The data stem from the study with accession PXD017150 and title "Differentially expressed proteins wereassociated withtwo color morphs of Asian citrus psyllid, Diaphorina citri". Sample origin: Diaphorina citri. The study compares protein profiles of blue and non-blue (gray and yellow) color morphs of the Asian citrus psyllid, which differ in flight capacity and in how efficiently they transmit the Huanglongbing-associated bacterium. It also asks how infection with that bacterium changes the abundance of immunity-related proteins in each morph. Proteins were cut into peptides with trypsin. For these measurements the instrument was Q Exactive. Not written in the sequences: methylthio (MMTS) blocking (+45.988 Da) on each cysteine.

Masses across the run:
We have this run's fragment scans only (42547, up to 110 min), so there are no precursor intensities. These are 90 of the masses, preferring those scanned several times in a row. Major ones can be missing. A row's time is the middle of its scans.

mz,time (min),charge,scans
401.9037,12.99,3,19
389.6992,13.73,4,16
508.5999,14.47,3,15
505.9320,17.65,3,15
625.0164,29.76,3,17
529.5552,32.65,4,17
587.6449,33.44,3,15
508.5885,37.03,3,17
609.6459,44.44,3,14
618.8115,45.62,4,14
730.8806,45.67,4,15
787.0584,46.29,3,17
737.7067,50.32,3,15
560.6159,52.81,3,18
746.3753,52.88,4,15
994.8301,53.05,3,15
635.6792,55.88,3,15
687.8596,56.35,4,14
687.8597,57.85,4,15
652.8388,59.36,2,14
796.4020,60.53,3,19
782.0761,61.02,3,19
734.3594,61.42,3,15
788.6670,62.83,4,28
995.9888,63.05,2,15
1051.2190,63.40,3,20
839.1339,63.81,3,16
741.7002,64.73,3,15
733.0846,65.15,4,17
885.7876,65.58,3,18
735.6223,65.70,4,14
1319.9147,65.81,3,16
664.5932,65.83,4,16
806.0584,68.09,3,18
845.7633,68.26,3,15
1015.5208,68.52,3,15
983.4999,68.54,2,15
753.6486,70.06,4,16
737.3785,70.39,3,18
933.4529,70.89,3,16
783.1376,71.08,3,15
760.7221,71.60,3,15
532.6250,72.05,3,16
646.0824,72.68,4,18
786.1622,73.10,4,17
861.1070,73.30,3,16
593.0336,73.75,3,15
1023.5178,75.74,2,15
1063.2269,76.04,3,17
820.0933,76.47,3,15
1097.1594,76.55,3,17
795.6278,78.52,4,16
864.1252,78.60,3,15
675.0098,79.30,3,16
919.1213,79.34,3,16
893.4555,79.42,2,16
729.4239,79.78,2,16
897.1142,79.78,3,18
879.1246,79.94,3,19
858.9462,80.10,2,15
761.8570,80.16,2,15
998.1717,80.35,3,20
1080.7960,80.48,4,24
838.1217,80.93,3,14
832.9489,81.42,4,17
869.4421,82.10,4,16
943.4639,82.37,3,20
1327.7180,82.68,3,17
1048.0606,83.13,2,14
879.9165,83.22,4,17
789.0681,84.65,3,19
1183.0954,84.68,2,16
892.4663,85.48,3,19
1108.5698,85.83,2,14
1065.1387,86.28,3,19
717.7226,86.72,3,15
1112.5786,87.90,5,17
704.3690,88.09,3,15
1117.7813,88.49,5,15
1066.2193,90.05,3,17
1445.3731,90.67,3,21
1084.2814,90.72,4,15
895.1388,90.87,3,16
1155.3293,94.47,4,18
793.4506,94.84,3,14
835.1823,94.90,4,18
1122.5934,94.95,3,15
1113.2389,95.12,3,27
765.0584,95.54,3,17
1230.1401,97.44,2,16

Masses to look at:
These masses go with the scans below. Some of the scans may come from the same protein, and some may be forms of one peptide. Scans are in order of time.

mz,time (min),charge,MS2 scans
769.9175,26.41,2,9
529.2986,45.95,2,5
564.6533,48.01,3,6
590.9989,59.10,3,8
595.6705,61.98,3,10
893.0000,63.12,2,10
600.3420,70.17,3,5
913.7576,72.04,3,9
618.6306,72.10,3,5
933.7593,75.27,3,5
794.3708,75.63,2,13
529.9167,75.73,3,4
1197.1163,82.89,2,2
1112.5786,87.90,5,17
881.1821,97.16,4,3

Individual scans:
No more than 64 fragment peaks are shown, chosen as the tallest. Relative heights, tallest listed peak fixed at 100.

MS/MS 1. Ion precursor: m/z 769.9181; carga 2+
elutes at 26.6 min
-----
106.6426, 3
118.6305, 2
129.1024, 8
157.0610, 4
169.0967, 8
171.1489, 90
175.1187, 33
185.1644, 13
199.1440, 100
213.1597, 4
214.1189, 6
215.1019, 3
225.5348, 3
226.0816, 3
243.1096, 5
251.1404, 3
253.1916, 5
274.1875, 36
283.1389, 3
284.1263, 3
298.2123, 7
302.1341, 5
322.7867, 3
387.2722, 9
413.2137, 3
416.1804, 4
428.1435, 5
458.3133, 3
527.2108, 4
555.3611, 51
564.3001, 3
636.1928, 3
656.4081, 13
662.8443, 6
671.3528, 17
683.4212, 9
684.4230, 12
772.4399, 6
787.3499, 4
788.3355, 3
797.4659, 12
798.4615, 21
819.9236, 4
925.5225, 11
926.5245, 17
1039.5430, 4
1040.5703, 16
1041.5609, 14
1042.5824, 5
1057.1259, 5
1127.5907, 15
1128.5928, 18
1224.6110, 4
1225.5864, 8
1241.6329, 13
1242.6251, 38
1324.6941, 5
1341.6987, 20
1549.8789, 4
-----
First choice: NIQEQKADPQLVR, probability 45%
Protein: Decapping nuclease (LOC103508471, A0A1S3D1C5), if the peptide is right
Peak labels:
-----
106.6426, 3 unknown
118.6305, 2 unknown
129.1024, 8 unknown
157.0610, 4 unknown
169.0967, 8 unknown
171.1489, 90 unknown
175.1187, 33 y1
185.1644, 13 unknown
199.1440, 100 unknown
213.1597, 4 unknown
214.1189, 6 unknown
215.1019, 3 unknown
225.5348, 3 unknown
226.0816, 3 unknown
243.1096, 5 unknown
251.1404, 3 unknown
253.1916, 5 unknown
274.1875, 36 y2
283.1389, 3 unknown
284.1263, 3 unknown
298.2123, 7 unknown
302.1341, 5 unknown
322.7867, 3 unknown
387.2722, 9 y3
413.2137, 3 unknown
416.1804, 4 unknown
428.1435, 5 unknown
458.3133, 3 unknown
527.2108, 4 unknown
555.3611, 51 unknown
564.3001, 3 unknown
636.1928, 3 unknown
656.4081, 13 unknown
662.8443, 6 unknown
671.3528, 17 unknown
683.4212, 9 unknown
684.4230, 12 unknown
772.4399, 6 unknown
787.3499, 4 unknown
788.3355, 3 unknown
797.4659, 12 unknown
798.4615, 21 unknown
819.9236, 4 unknown
925.5225, 11 unknown
926.5245, 17 unknown
1039.5430, 4 unknown
1040.5703, 16 unknown
1041.5609, 14 unknown
1042.5824, 5 unknown
1057.1259, 5 unknown
1127.5907, 15 unknown
1128.5928, 18 unknown
1224.6110, 4 unknown
1225.5864, 8 unknown
1241.6329, 13 unknown
1242.6251, 38 unknown
1324.6941, 5 unknown
1341.6987, 20 unknown
1549.8789, 4 unknown
-----

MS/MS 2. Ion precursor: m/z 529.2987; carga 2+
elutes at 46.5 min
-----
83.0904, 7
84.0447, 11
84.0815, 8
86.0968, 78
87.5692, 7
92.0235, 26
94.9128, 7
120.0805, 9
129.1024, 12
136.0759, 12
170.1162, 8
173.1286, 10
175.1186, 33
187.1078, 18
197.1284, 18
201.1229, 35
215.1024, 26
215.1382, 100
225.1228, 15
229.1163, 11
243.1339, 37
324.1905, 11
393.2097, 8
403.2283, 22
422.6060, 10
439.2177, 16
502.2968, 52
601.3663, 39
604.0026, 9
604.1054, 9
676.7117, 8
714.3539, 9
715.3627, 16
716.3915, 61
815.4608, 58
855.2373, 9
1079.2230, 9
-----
First choice: EIVDVVLDR, probability 99%
Protein: a variant or close relative of Tubulin alpha chain (LOC103513788, A0A3Q0J2J8)
Peak labels:
-----
83.0904, 7 unknown
84.0447, 11 immonium E-H2O
84.0815, 8 unknown
86.0968, 78 immonium L/I
87.5692, 7 unknown
92.0235, 26 unknown
94.9128, 7 unknown
120.0805, 9 unknown
129.1024, 12 unknown
136.0759, 12 unknown
170.1162, 8 unknown
173.1286, 10 unknown
175.1186, 33 y1
187.1078, 18 int VD-CO
197.1284, 18 unknown
201.1229, 35 int LD-CO
215.1024, 26 int VD
215.1382, 100 a2
225.1228, 15 b2-H2O
229.1163, 11 int LD
243.1339, 37 b2
324.1905, 11 b3-H2O
393.2097, 8 unknown
403.2283, 22 y3
422.6060, 10 unknown
439.2177, 16 b4-H2O
502.2968, 52 y4
601.3663, 39 y5
604.0026, 9 unknown
604.1054, 9 unknown
676.7117, 8 unknown
714.3539, 9 unknown
715.3627, 16 unknown
716.3915, 61 y6
815.4608, 58 y7
855.2373, 9 unknown
1079.2230, 9 unknown
-----

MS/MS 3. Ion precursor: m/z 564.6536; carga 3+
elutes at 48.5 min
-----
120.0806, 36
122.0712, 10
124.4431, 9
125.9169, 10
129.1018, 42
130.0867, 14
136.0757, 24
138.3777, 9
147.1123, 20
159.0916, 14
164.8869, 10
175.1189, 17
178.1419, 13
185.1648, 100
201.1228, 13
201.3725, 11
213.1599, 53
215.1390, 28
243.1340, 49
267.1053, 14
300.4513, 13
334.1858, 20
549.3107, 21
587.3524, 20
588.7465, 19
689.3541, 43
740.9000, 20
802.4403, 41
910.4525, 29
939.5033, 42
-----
First choice: unassigned

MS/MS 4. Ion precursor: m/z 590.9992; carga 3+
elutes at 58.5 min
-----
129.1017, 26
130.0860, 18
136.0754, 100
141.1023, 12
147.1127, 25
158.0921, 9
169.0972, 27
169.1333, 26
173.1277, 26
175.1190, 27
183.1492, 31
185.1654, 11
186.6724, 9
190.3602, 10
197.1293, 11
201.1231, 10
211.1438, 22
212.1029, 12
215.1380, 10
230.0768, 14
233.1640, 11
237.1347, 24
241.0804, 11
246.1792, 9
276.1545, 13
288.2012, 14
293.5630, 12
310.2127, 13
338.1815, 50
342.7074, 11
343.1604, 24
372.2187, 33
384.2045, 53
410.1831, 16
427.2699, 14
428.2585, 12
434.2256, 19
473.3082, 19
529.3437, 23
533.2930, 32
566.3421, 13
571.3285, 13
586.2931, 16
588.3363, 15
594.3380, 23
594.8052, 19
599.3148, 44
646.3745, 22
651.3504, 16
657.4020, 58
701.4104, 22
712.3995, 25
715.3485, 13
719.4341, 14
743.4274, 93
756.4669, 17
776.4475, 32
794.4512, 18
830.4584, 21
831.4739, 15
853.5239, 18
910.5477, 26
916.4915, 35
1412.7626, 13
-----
First choice: VHFPLVTYAPIVSAEK, probability 99%
Protein: a variant or close relative of Tubulin alpha chain (LOC103513788, A0A3Q0J2J8)
Peak labels:
-----
129.1017, 26 y1-H2O
130.0860, 18 y1-NH3
136.0754, 100 immonium Y
141.1023, 12 unknown
147.1127, 25 y1
158.0921, 9 unknown
169.0972, 27 unknown
169.1333, 26 unknown
173.1277, 26 unknown
175.1190, 27 unknown
183.1492, 31 unknown
185.1654, 11 unknown
186.6724, 9 unknown
190.3602, 10 unknown
197.1293, 11 unknown
201.1231, 10 unknown
211.1438, 22 unknown
212.1029, 12 unknown
215.1380, 10 unknown
230.0768, 14 unknown
233.1640, 11 unknown
237.1347, 24 b2
241.0804, 11 unknown
246.1792, 9 unknown
276.1545, 13 y2
288.2012, 14 unknown
293.5630, 12 unknown
310.2127, 13 int PLV
338.1815, 50 unknown
342.7074, 11 unknown
343.1604, 24 unknown
372.2187, 33 y7²⁺
384.2045, 53 b3
410.1831, 16 unknown
427.2699, 14 unknown
428.2585, 12 unknown
434.2256, 19 y4
473.3082, 19 unknown
529.3437, 23 unknown
533.2930, 32 y5
566.3421, 13 a5
571.3285, 13 unknown
586.2931, 16 unknown
588.3363, 15 unknown
594.3380, 23 b5
594.8052, 19 unknown
599.3148, 44 unknown
646.3745, 22 y6
651.3504, 16 unknown
657.4020, 58 unknown
701.4104, 22 unknown
712.3995, 25 unknown
715.3485, 13 unknown
719.4341, 14 unknown
743.4274, 93 y7
756.4669, 17 unknown
776.4475, 32 b7-H2O
794.4512, 18 b7
830.4584, 21 unknown
831.4739, 15 unknown
853.5239, 18 unknown
910.5477, 26 unknown
916.4915, 35 unknown
1412.7626, 13 unknown
-----

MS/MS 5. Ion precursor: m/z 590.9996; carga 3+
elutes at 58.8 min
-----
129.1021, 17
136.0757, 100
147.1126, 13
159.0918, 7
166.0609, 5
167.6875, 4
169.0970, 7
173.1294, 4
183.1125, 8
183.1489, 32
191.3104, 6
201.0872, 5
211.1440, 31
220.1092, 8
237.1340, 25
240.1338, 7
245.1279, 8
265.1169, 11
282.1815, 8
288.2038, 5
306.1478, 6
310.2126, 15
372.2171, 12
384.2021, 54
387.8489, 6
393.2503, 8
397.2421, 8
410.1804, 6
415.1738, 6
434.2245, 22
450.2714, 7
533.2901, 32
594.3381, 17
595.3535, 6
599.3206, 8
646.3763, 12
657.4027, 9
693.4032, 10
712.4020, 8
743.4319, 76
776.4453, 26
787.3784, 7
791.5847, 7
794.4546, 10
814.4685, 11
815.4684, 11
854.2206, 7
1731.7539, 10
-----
The same precursor as scan 4 and at about the same time. The peaks in common include that scan's b5, b7, y1, y4, y5, y6, y7 and y7²⁺.
First choice: VHFPLVTYAPIVSAEK, probability 99%
Protein: a variant or close relative of Tubulin alpha chain (LOC103513788, A0A3Q0J2J8)
Peak labels:
-----
129.1021, 17 y1-H2O
136.0757, 100 immonium Y
147.1126, 13 y1
159.0918, 7 unknown
166.0609, 5 unknown
167.6875, 4 unknown
169.0970, 7 int AP
173.1294, 4 unknown
183.1125, 8 unknown
183.1489, 32 int PL-CO
191.3104, 6 unknown
201.0872, 5 int AE
211.1440, 31 int PL
220.1092, 8 unknown
237.1340, 25 b2
240.1338, 7 unknown
245.1279, 8 int FP
265.1169, 11 int TY
282.1815, 8 int API
288.2038, 5 unknown
306.1478, 6 unknown
310.2126, 15 int PLV
372.2171, 12 y7²⁺
384.2021, 54 b3
387.8489, 6 unknown
393.2503, 8 unknown
397.2421, 8 int PIVS
410.1804, 6 unknown
415.1738, 6 unknown
434.2245, 22 y4
450.2714, 7 unknown
533.2901, 32 y5
594.3381, 17 b5
595.3535, 6 unknown
599.3206, 8 unknown
646.3763, 12 y6
657.4027, 9 unknown
693.4032, 10 b6
712.4020, 8 unknown
743.4319, 76 y7
776.4453, 26 b7-H2O
787.3784, 7 unknown
791.5847, 7 unknown
794.4546, 10 b7
814.4685, 11 y8
815.4684, 11 y8 isotope
854.2206, 7 unknown
1731.7539, 10 unknown
-----

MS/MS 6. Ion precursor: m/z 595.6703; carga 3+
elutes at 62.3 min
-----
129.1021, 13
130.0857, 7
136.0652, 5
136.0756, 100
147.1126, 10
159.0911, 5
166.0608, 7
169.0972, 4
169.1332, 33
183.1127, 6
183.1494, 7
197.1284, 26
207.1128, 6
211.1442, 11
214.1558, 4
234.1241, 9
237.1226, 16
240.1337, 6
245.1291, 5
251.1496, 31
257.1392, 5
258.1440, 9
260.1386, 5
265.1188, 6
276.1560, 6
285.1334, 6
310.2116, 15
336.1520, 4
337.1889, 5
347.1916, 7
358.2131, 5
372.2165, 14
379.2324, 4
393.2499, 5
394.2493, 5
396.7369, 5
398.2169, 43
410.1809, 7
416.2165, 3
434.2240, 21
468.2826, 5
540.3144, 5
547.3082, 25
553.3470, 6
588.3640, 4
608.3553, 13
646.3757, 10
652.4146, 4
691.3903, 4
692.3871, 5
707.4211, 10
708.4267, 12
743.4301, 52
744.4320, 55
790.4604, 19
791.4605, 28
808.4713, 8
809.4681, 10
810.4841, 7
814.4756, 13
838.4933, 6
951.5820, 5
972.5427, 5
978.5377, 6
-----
First choice: IHFPLVTYAPVISAEK, probability 99%
Protein: Tubulin alpha chain (LOC103513788, A0A3Q0J2J8)
Peak labels:
-----
129.1021, 13 y1-H2O
130.0857, 7 y1-NH3
136.0652, 5 unknown
136.0756, 100 immonium Y
147.1126, 10 y1
159.0911, 5 unknown
166.0608, 7 unknown
169.0972, 4 int AP
169.1332, 33 int PV-CO
183.1127, 6 unknown
183.1494, 7 int PL-CO
197.1284, 26 int PV
207.1128, 6 unknown
211.1442, 11 int PL
214.1558, 4 unknown
234.1241, 9 unknown
237.1226, 16 int TY-CO
240.1337, 6 unknown
245.1291, 5 int FP
251.1496, 31 b2
257.1392, 5 int HF-CO
258.1440, 9 y2-H2O
260.1386, 5 unknown
265.1188, 6 int TY
276.1560, 6 y2
285.1334, 6 int HF
310.2116, 15 int PLV
336.1520, 4 int TYA
337.1889, 5 unknown
347.1916, 7 y3
358.2131, 5 int FPL
372.2165, 14 y7²⁺
379.2324, 4 unknown
393.2499, 5 unknown
394.2493, 5 unknown
396.7369, 5 unknown
398.2169, 43 b3
410.1809, 7 unknown
416.2165, 3 y4-H2O
434.2240, 21 y4
468.2826, 5 int PVISA
540.3144, 5 unknown
547.3082, 25 y5
553.3470, 6 unknown
588.3640, 4 unknown
608.3553, 13 b5
646.3757, 10 y6
652.4146, 4 unknown
691.3903, 4 unknown
692.3871, 5 unknown
707.4211, 10 b6
708.4267, 12 unknown
743.4301, 52 y7
744.4320, 55 unknown
790.4604, 19 b7-H2O
791.4605, 28 unknown
808.4713, 8 b7
809.4681, 10 unknown
810.4841, 7 unknown
814.4756, 13 unknown
838.4933, 6 unknown
951.5820, 5 unknown
972.5427, 5 unknown
978.5377, 6 unknown
-----

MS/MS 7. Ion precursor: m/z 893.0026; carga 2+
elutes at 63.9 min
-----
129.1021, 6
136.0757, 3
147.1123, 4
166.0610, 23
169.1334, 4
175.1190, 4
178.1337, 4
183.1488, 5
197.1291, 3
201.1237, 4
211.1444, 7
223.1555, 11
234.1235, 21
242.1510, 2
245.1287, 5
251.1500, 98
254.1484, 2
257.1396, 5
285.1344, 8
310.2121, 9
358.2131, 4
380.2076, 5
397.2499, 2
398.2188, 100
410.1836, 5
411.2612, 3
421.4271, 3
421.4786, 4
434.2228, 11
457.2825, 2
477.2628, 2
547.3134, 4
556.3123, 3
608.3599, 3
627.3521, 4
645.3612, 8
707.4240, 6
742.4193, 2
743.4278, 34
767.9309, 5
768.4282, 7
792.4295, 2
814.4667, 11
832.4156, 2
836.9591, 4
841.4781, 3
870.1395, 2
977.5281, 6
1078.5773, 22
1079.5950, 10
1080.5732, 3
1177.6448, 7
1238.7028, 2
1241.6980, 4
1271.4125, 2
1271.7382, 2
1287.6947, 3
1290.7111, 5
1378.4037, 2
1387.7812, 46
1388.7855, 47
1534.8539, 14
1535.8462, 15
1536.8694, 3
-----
Same neutral mass as scan 6, in a different charge state, but 2 min later. The peaks in common include that scan's b2, b3, b5, b6, y1, y4, y5 and y7.
First choice: IHFPLVTYAPVISAEK, probability 99%
Protein: Tubulin alpha chain (LOC103513788, A0A3Q0J2J8)
Peak labels:
-----
129.1021, 6 y1-H2O
136.0757, 3 immonium Y
147.1123, 4 y1
166.0610, 23 unknown
169.1334, 4 int PV-CO
175.1190, 4 unknown
178.1337, 4 unknown
183.1488, 5 int PL-CO
197.1291, 3 int PV
201.1237, 4 int VT
211.1444, 7 int PL
223.1555, 11 a2
234.1235, 21 unknown
242.1510, 2 unknown
245.1287, 5 int FP
251.1500, 98 b2
254.1484, 2 unknown
257.1396, 5 int HF-CO
285.1344, 8 int HF
310.2121, 9 int PLV
358.2131, 4 int FPL
380.2076, 5 b3-H2O
397.2499, 2 unknown
398.2188, 100 b3
410.1836, 5 unknown
411.2612, 3 int PLVT
421.4271, 3 unknown
421.4786, 4 unknown
434.2228, 11 y4
457.2825, 2 int FPLV
477.2628, 2 b4-H2O
547.3134, 4 y5
556.3123, 3 unknown
608.3599, 3 b5
627.3521, 4 unknown
645.3612, 8 int PLVTYA
707.4240, 6 b6
742.4193, 2 unknown
743.4278, 34 y7
767.9309, 5 y14²⁺
768.4282, 7 y14²⁺ isotope
792.4295, 2 unknown
814.4667, 11 y8
832.4156, 2 unknown
836.9591, 4 unknown
841.4781, 3 unknown
870.1395, 2 unknown
977.5281, 6 y9
1078.5773, 22 y10
1079.5950, 10 unknown
1080.5732, 3 unknown
1177.6448, 7 y11
1238.7028, 2 b11
1241.6980, 4 unknown
1271.4125, 2 unknown
1271.7382, 2 unknown
1287.6947, 3 unknown
1290.7111, 5 unknown
1378.4037, 2 unknown
1387.7812, 46 y13
1388.7855, 47 y13 isotope
1534.8539, 14 y14
1535.8462, 15 y14 isotope
1536.8694, 3 unknown
-----

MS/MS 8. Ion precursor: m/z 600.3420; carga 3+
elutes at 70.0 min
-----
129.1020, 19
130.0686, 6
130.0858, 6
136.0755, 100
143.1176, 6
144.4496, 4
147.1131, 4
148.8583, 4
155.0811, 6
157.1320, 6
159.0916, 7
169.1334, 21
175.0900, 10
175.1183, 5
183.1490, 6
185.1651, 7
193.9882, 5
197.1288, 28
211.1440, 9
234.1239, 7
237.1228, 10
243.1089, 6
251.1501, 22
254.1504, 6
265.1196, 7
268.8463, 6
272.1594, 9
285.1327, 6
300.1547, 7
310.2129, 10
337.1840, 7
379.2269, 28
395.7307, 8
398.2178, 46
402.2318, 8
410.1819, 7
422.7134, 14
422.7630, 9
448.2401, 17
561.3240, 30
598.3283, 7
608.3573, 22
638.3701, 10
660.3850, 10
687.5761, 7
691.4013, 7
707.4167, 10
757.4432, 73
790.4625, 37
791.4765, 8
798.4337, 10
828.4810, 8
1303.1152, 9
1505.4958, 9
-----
Against scan 7, the neutral mass is about 14.01 Da heavier. Shared peaks include scan 7's b2, b3, b5, b6 and y1. Moved by the same mass: scan 7's y4 to 448.2401, y5 to 561.3240, y7 to 757.4432, y8 to 828.4810.
First choice: IHFPLVTYAPVISAE(+14.02)K, probability 90%
Protein: Tubulin alpha chain (LOC103513788, A0A3Q0J2J8)
Peak labels:
-----
129.1020, 19 y1-H2O
130.0686, 6 unknown
130.0858, 6 y1-NH3
136.0755, 100 immonium Y
143.1176, 6 unknown
144.4496, 4 unknown
147.1131, 4 y1
148.8583, 4 unknown
155.0811, 6 unknown
157.1320, 6 unknown
159.0916, 7 unknown
169.1334, 21 int PV-CO
175.0900, 10 unknown
175.1183, 5 unknown
183.1490, 6 int PL-CO
185.1651, 7 unknown
193.9882, 5 unknown
197.1288, 28 int PV
211.1440, 9 int PL
234.1239, 7 unknown
237.1228, 10 int TY-CO
243.1089, 6 unknown
251.1501, 22 b2
254.1504, 6 unknown
265.1196, 7 int TY
268.8463, 6 unknown
272.1594, 9 y2-H2O
285.1327, 6 int HF
300.1547, 7 unknown
310.2129, 10 int PLV
337.1840, 7 unknown
379.2269, 28 y7²⁺
395.7307, 8 b7-H2O²⁺
398.2178, 46 b3
402.2318, 8 unknown
410.1819, 7 unknown
422.7134, 14 unknown
422.7630, 9 unknown
448.2401, 17 y4
561.3240, 30 y5
598.3283, 7 unknown
608.3573, 22 b5
638.3701, 10 unknown
660.3850, 10 y6
687.5761, 7 unknown
691.4013, 7 unknown
707.4167, 10 b6
757.4432, 73 y7
790.4625, 37 b7-H2O
791.4765, 8 unknown
798.4337, 10 unknown
828.4810, 8 y8
1303.1152, 9 unknown
1505.4958, 9 unknown
-----

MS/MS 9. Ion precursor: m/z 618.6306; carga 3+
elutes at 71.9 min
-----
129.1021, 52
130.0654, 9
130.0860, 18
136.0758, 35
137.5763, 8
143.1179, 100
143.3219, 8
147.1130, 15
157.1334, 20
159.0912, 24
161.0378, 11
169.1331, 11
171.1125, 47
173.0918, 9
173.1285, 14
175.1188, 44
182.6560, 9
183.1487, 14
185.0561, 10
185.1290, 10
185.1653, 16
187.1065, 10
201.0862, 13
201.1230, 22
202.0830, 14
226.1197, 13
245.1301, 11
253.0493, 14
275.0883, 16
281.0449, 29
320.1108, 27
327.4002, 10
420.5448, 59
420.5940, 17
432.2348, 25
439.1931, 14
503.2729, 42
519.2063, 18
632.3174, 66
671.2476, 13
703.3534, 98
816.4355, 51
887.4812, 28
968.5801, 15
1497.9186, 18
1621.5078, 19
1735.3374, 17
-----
First choice: AVCMLSNTTAIAEAWAR, probability 99%
Protein: Tubulin alpha chain (LOC103513788, A0A3Q0J2J8)
Peak labels:
-----
129.1021, 52 unknown
130.0654, 9 unknown
130.0860, 18 unknown
136.0758, 35 unknown
137.5763, 8 unknown
143.1179, 100 a2
143.3219, 8 unknown
147.1130, 15 unknown
157.1334, 20 int AI-CO
159.0912, 24 immonium W
161.0378, 11 unknown
169.1331, 11 unknown
171.1125, 47 b2
173.0918, 9 int TA
173.1285, 14 int LS-CO
175.1188, 44 y1
182.6560, 9 unknown
183.1487, 14 unknown
185.0561, 10 unknown
185.1290, 10 int AI
185.1653, 16 unknown
187.1065, 10 unknown
201.0862, 13 int AE
201.1230, 22 int LS
202.0830, 14 int SN
226.1197, 13 unknown
245.1301, 11 int ML
253.0493, 14 int CM-CO
275.0883, 16 unknown
281.0449, 29 int CM
320.1108, 27 b3
327.4002, 10 unknown
420.5448, 59 unknown
420.5940, 17 unknown
432.2348, 25 y3
439.1931, 14 unknown
503.2729, 42 y4
519.2063, 18 unknown
632.3174, 66 y5
671.2476, 13 unknown
703.3534, 98 y6
816.4355, 51 y7
887.4812, 28 y8
968.5801, 15 unknown
1497.9186, 18 unknown
1621.5078, 19 unknown
1735.3374, 17 unknown
-----

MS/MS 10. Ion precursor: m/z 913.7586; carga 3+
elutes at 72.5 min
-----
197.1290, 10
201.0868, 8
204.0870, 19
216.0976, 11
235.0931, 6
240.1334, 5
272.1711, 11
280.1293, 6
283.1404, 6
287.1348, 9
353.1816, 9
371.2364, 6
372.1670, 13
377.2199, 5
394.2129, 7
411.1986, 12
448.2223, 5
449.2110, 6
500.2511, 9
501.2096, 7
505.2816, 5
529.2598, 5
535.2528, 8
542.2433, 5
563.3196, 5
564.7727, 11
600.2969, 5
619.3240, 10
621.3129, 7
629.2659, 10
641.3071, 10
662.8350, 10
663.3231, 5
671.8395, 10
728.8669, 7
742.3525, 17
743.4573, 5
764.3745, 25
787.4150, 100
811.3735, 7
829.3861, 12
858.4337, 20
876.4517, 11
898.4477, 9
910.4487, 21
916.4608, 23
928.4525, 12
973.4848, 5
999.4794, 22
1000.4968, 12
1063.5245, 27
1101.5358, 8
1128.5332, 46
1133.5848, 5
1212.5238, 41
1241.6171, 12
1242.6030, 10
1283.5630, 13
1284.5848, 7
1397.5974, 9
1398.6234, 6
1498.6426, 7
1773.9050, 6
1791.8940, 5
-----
First choice: AYHEQLSVAEITNACFEPANQMVK, probability 99%
Protein: Tubulin alpha chain (LOC103513788, A0A3Q0J2J8)
Peak labels:
-----
197.1290, 10 unknown
201.0868, 8 int AE
204.0870, 19 unknown
216.0976, 11 int TN
235.0931, 6 unknown
240.1334, 5 unknown
272.1711, 11 unknown
280.1293, 6 unknown
283.1404, 6 int PAN
287.1348, 9 int TNA
353.1816, 9 unknown
371.2364, 6 unknown
372.1670, 13 b3
377.2199, 5 y3
394.2129, 7 y7²⁺
411.1986, 12 int PANQ
448.2223, 5 unknown
449.2110, 6 unknown
500.2511, 9 b9²⁺
501.2096, 7 b4
505.2816, 5 y4
529.2598, 5 unknown
535.2528, 8 unknown
542.2433, 5 int PANQM
563.3196, 5 unknown
564.7727, 11 b10²⁺
600.2969, 5 unknown
619.3240, 10 y5
621.3129, 7 b11²⁺
629.2659, 10 b5
641.3071, 10 int PANQMV
662.8350, 10 b12-H2O²⁺
663.3231, 5 b12-NH3²⁺
671.8395, 10 b12²⁺
728.8669, 7 b13²⁺
742.3525, 17 b6
743.4573, 5 unknown
764.3745, 25 b14²⁺
787.4150, 100 y7
811.3735, 7 b7-H2O
829.3861, 12 b7
858.4337, 20 unknown
876.4517, 11 unknown
898.4477, 9 y8-H2O
910.4487, 21 b8-H2O
916.4608, 23 y8
928.4525, 12 b8
973.4848, 5 unknown
999.4794, 22 b9
1000.4968, 12 unknown
1063.5245, 27 y9
1101.5358, 8 unknown
1128.5332, 46 b10
1133.5848, 5 unknown
1212.5238, 41 y10
1241.6171, 12 b11
1242.6030, 10 unknown
1283.5630, 13 y11
1284.5848, 7 unknown
1397.5974, 9 y12
1398.6234, 6 unknown
1498.6426, 7 y13
1773.9050, 6 unknown
1791.8940, 5 unknown
-----

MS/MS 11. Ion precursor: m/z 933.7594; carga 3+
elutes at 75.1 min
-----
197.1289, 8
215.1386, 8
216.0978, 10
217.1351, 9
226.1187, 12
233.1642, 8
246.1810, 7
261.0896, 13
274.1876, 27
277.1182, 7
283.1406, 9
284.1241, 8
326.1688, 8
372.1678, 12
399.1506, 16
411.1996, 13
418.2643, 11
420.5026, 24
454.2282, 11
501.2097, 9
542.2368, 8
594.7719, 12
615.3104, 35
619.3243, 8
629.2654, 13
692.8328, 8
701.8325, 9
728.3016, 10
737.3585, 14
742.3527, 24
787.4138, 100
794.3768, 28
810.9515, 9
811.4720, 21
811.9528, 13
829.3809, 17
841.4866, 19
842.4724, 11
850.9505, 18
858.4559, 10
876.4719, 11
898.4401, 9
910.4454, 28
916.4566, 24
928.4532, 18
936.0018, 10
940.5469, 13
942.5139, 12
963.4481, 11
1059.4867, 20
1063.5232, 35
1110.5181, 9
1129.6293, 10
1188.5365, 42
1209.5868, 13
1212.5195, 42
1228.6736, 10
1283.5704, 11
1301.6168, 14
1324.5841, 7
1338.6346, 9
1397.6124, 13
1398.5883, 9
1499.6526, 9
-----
First choice: no reliable match

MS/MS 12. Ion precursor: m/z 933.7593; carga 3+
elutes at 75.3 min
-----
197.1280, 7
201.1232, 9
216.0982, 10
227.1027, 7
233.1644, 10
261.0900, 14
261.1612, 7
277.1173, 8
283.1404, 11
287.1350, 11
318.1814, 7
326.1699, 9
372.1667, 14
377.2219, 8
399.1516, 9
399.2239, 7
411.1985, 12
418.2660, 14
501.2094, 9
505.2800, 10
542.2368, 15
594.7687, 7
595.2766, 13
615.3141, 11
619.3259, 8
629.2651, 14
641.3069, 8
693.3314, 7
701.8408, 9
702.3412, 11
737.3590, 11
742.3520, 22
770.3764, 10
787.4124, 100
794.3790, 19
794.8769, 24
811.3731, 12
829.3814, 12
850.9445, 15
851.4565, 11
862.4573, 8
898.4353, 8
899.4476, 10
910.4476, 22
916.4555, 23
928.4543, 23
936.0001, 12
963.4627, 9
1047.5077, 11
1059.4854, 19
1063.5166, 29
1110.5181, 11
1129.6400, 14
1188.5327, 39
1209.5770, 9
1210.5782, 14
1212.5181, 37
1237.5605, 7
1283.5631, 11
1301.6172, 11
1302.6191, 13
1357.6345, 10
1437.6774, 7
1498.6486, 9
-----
First choice: none found

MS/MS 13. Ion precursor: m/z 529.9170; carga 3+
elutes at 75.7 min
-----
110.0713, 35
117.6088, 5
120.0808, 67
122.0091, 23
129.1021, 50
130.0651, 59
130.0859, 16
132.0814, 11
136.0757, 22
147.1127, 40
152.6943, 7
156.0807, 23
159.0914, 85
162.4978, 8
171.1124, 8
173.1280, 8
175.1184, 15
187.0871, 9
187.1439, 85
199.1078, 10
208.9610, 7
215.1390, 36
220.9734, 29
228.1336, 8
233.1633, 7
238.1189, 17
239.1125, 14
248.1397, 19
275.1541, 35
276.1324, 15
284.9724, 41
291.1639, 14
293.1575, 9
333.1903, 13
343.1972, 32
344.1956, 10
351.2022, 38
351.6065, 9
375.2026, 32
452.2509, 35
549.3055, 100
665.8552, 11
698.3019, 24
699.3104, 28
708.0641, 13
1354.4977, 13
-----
First choice: TIQFVDWCPTGFK, probability 99%
Protein: Tubulin alpha chain (LOC103513788, A0A3Q0J2J8)
Peak labels:
-----
110.0713, 35 unknown
117.6088, 5 unknown
120.0808, 67 immonium F
122.0091, 23 unknown
129.1021, 50 y1-H2O
130.0651, 59 unknown
130.0859, 16 y1-NH3
132.0814, 11 unknown
136.0757, 22 unknown
147.1127, 40 y1
152.6943, 7 unknown
156.0807, 23 unknown
159.0914, 85 immonium W
162.4978, 8 unknown
171.1124, 8 int PT-CO
173.1280, 8 unknown
175.1184, 15 unknown
187.0871, 9 unknown
187.1439, 85 a2
199.1078, 10 int PT
208.9610, 7 unknown
215.1390, 36 b2
220.9734, 29 unknown
228.1336, 8 unknown
233.1633, 7 unknown
238.1189, 17 unknown
239.1125, 14 unknown
248.1397, 19 int QF-CO
275.1541, 35 y5²⁺
276.1324, 15 int QF
284.9724, 41 unknown
291.1639, 14 unknown
293.1575, 9 unknown
333.1903, 13 y3-H2O
343.1972, 32 b3
344.1956, 10 unknown
351.2022, 38 y3
351.6065, 9 unknown
375.2026, 32 int QFV
452.2509, 35 y4
549.3055, 100 y5
665.8552, 11 unknown
698.3019, 24 y6
699.3104, 28 unknown
708.0641, 13 unknown
1354.4977, 13 unknown
-----

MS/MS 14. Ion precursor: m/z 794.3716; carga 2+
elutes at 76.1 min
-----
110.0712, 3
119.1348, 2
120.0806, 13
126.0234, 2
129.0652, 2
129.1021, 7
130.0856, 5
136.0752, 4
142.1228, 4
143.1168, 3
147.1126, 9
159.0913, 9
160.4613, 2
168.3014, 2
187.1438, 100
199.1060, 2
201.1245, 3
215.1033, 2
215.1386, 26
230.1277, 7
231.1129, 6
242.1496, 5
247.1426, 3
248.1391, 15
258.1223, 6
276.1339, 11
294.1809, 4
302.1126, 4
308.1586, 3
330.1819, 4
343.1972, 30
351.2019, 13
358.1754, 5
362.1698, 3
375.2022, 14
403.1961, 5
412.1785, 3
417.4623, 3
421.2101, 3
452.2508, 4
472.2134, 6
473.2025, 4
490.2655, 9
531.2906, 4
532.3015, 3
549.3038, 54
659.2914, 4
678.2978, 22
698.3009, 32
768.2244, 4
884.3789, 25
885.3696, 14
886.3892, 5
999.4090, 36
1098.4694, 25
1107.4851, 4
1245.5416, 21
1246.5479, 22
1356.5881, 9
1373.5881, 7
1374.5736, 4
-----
Same neutral mass as scan 13, at another charge and at about the same time. Recurring here: scan 13's b2, b3, y1, y3, y4, y5 and y6.
First choice: TIQFVDWCPTGFK, probability 99%
Protein: Tubulin alpha chain (LOC103513788, A0A3Q0J2J8)
Peak labels:
-----
110.0712, 3 unknown
119.1348, 2 unknown
120.0806, 13 immonium F
126.0234, 2 unknown
129.0652, 2 unknown
129.1021, 7 y1-H2O
130.0856, 5 y1-NH3
136.0752, 4 unknown
142.1228, 4 unknown
143.1168, 3 unknown
147.1126, 9 y1
159.0913, 9 immonium W
160.4613, 2 unknown
168.3014, 2 unknown
187.1438, 100 a2
199.1060, 2 int PT
201.1245, 3 unknown
215.1033, 2 int VD
215.1386, 26 b2
230.1277, 7 unknown
231.1129, 6 unknown
242.1496, 5 int IQ
247.1426, 3 int FV
248.1391, 15 int QF-CO
258.1223, 6 unknown
276.1339, 11 int QF
294.1809, 4 y2
302.1126, 4 int DW
308.1586, 3 unknown
330.1819, 4 unknown
343.1972, 30 b3
351.2019, 13 y3
358.1754, 5 unknown
362.1698, 3 int FVD
375.2022, 14 int QFV
403.1961, 5 int PTGF
412.1785, 3 unknown
417.4623, 3 unknown
421.2101, 3 unknown
452.2508, 4 y4
472.2134, 6 unknown
473.2025, 4 unknown
490.2655, 9 b4
531.2906, 4 y5-H2O
532.3015, 3 unknown
549.3038, 54 y5
659.2914, 4 unknown
678.2978, 22 y11-H2O²⁺
698.3009, 32 y6
768.2244, 4 unknown
884.3789, 25 y7
885.3696, 14 unknown
886.3892, 5 unknown
999.4090, 36 y8
1098.4694, 25 y9
1107.4851, 4 unknown
1245.5416, 21 y10
1246.5479, 22 y10 isotope
1356.5881, 9 unknown
1373.5881, 7 y11
1374.5736, 4 unknown
-----

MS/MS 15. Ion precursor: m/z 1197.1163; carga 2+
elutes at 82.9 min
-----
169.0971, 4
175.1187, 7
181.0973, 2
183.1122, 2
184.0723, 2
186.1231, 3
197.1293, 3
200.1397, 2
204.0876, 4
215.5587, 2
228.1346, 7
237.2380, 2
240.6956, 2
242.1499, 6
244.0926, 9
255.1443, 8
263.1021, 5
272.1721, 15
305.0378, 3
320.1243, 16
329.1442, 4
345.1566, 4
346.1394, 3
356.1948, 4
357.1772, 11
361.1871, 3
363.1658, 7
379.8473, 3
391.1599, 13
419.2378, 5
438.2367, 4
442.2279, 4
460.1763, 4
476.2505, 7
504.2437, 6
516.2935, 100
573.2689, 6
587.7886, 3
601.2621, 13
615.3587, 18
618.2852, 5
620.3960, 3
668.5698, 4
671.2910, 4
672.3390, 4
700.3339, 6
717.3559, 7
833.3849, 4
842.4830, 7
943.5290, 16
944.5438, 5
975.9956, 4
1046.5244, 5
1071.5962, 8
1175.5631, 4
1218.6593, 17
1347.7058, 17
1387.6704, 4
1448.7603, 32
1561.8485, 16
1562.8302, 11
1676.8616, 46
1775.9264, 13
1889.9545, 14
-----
First choice: FDGALNVDLTEFQTNLVPFPR, probability 99%
Protein: a variant or close relative of Tubulin alpha chain (LOC103513788, A0A3Q0J2J8)
Peak labels:
-----
169.0971, 4 unknown
175.1187, 7 y1
181.0973, 2 unknown
183.1122, 2 unknown
184.0723, 2 unknown
186.1231, 3 unknown
197.1293, 3 int VP
200.1397, 2 int LN-CO
204.0876, 4 unknown
215.5587, 2 unknown
228.1346, 7 int LN
237.2380, 2 unknown
240.6956, 2 unknown
242.1499, 6 int GAL
244.0926, 9 int DGA
255.1443, 8 y2-NH3
263.1021, 5 b2
272.1721, 15 y2
305.0378, 3 unknown
320.1243, 16 b3
329.1442, 4 int NVD
345.1566, 4 unknown
346.1394, 3 unknown
356.1948, 4 int GALN
357.1772, 11 int DGAL
361.1871, 3 unknown
363.1658, 7 a4
379.8473, 3 unknown
391.1599, 13 b4
419.2378, 5 y3
438.2367, 4 unknown
442.2279, 4 int LNVD
460.1763, 4 unknown
476.2505, 7 a5
504.2437, 6 b5
516.2935, 100 y4
573.2689, 6 unknown
587.7886, 3 unknown
601.2621, 13 b6-NH3
615.3587, 18 y5
618.2852, 5 b6
620.3960, 3 unknown
668.5698, 4 unknown
671.2910, 4 unknown
672.3390, 4 unknown
700.3339, 6 b7-NH3
717.3559, 7 b7
833.3849, 4 unknown
842.4830, 7 y7
943.5290, 16 y8
944.5438, 5 unknown
975.9956, 4 unknown
1046.5244, 5 b10
1071.5962, 8 y9
1175.5631, 4 b11
1218.6593, 17 y10
1347.7058, 17 y11
1387.6704, 4 unknown
1448.7603, 32 y12
1561.8485, 16 y13
1562.8302, 11 unknown
1676.8616, 46 y14
1775.9264, 13 y15
1889.9545, 14 y16
-----

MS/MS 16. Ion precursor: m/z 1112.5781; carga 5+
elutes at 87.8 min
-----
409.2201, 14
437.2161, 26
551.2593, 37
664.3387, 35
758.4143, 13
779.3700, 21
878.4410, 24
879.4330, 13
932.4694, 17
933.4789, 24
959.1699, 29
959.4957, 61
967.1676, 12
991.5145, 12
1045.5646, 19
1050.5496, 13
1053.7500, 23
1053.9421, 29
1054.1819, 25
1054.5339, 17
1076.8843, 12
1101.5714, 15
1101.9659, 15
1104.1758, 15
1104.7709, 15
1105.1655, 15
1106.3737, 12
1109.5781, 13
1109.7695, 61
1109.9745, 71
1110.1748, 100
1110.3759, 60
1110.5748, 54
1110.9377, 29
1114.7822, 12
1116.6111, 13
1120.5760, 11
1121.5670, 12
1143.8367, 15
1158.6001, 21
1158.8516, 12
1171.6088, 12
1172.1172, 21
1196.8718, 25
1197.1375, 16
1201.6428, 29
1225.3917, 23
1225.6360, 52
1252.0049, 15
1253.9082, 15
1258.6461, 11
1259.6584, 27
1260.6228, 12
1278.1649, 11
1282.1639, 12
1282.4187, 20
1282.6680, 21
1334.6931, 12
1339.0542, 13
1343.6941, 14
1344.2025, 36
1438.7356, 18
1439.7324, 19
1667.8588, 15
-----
First choice: none found

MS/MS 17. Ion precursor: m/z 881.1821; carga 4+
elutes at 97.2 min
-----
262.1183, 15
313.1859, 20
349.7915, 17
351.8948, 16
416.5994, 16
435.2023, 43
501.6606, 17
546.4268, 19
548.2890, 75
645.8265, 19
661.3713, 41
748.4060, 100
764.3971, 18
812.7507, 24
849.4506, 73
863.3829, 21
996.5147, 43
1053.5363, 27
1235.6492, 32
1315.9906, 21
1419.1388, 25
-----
First choice: KLADQCTGLQGFLIFHSFGGGTGSGFTSLLMER, probability 90%
Protein: Tubulin alpha chain (LOC103513788, A0A3Q0J2J8)
Peak labels:
-----
262.1183, 15 int FGG
313.1859, 20 unknown
349.7915, 17 unknown
351.8948, 16 unknown
416.5994, 16 unknown
435.2023, 43 y3
501.6606, 17 unknown
546.4268, 19 unknown
548.2890, 75 y4
645.8265, 19 unknown
661.3713, 41 y5
748.4060, 100 y6
764.3971, 18 unknown
812.7507, 24 unknown
849.4506, 73 y7
863.3829, 21 b8
996.5147, 43 y8
1053.5363, 27 y9
1235.6492, 32 unknown
1315.9906, 21 unknown
1419.1388, 25 unknown
-----

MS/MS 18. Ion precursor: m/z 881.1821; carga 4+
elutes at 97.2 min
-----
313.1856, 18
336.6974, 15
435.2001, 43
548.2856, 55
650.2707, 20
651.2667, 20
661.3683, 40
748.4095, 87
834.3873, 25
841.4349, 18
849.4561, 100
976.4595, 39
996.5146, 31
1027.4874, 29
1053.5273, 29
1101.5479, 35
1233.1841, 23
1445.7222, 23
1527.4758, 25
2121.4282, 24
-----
The same precursor as scan 17 and at about the same time. Recurring here: that scan's y3, y4, y5, y6, y7, y8 and y9.
First choice: KLADQCTGLQGFLIFHSFGGGTGSGFTSLLMER, probability 90%
Protein: Tubulin alpha chain (LOC103513788, A0A3Q0J2J8)
Peak labels:
-----
313.1856, 18 unknown
336.6974, 15 unknown
435.2001, 43 y3
548.2856, 55 y4
650.2707, 20 unknown
651.2667, 20 unknown
661.3683, 40 y5
748.4095, 87 y6
834.3873, 25 unknown
841.4349, 18 b15²⁺
849.4561, 100 y7
976.4595, 39 b9
996.5146, 31 y8
1027.4874, 29 unknown
1053.5273, 29 y9
1101.5479, 35 unknown
1233.1841, 23 unknown
1445.7222, 23 unknown
1527.4758, 25 unknown
2121.4282, 24 unknown
-----

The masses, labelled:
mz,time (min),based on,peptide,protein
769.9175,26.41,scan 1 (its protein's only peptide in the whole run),NIQEQKADPQLVR (only a guess),"Decapping nuclease (A0A1S3D1C5), if the peptide is right (rests on one peptide)"
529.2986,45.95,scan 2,EIVDVVLDR,a variant or close relative of Tubulin alpha chain (A0A3Q0J2J8)
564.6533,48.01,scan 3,unknown,-
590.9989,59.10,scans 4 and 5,VHFPLVTYAPIVSAEK,a variant or close relative of Tubulin alpha chain (A0A3Q0J2J8)
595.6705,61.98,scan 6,IHFPLVTYAPVISAEK,Tubulin alpha chain (A0A3Q0J2J8)
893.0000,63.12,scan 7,IHFPLVTYAPVISAEK,Tubulin alpha chain (A0A3Q0J2J8)
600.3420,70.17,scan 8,IHFPLVTYAPVISAE(+14.02)K,Tubulin alpha chain (A0A3Q0J2J8)
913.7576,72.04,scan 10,AYHEQLSVAEITNACFEPANQMVK,Tubulin alpha chain (A0A3Q0J2J8)
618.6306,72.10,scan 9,AVCMLSNTTAIAEAWAR,Tubulin alpha chain (A0A3Q0J2J8)
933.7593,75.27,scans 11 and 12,unknown,-
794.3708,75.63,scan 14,TIQFVDWCPTGFK,Tubulin alpha chain (A0A3Q0J2J8)
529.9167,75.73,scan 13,TIQFVDWCPTGFK,Tubulin alpha chain (A0A3Q0J2J8)
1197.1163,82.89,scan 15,FDGALNVDLTEFQTNLVPFPR,a variant or close relative of Tubulin alpha chain (A0A3Q0J2J8)
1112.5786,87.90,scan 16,unknown,-
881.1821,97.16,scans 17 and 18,KLADQCTGLQGFLIFHSFGGGTGSGFTSLLMER,Tubulin alpha chain (A0A3Q0J2J8)

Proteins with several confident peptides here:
- Scans 2, 4, 5, 6, 7, 8, 9, 10, 13, 14, 15, 17 and 18: 8 peptides of Tubulin alpha chain (LOC103513788, A0A3Q0J2J8) or of its close relatives.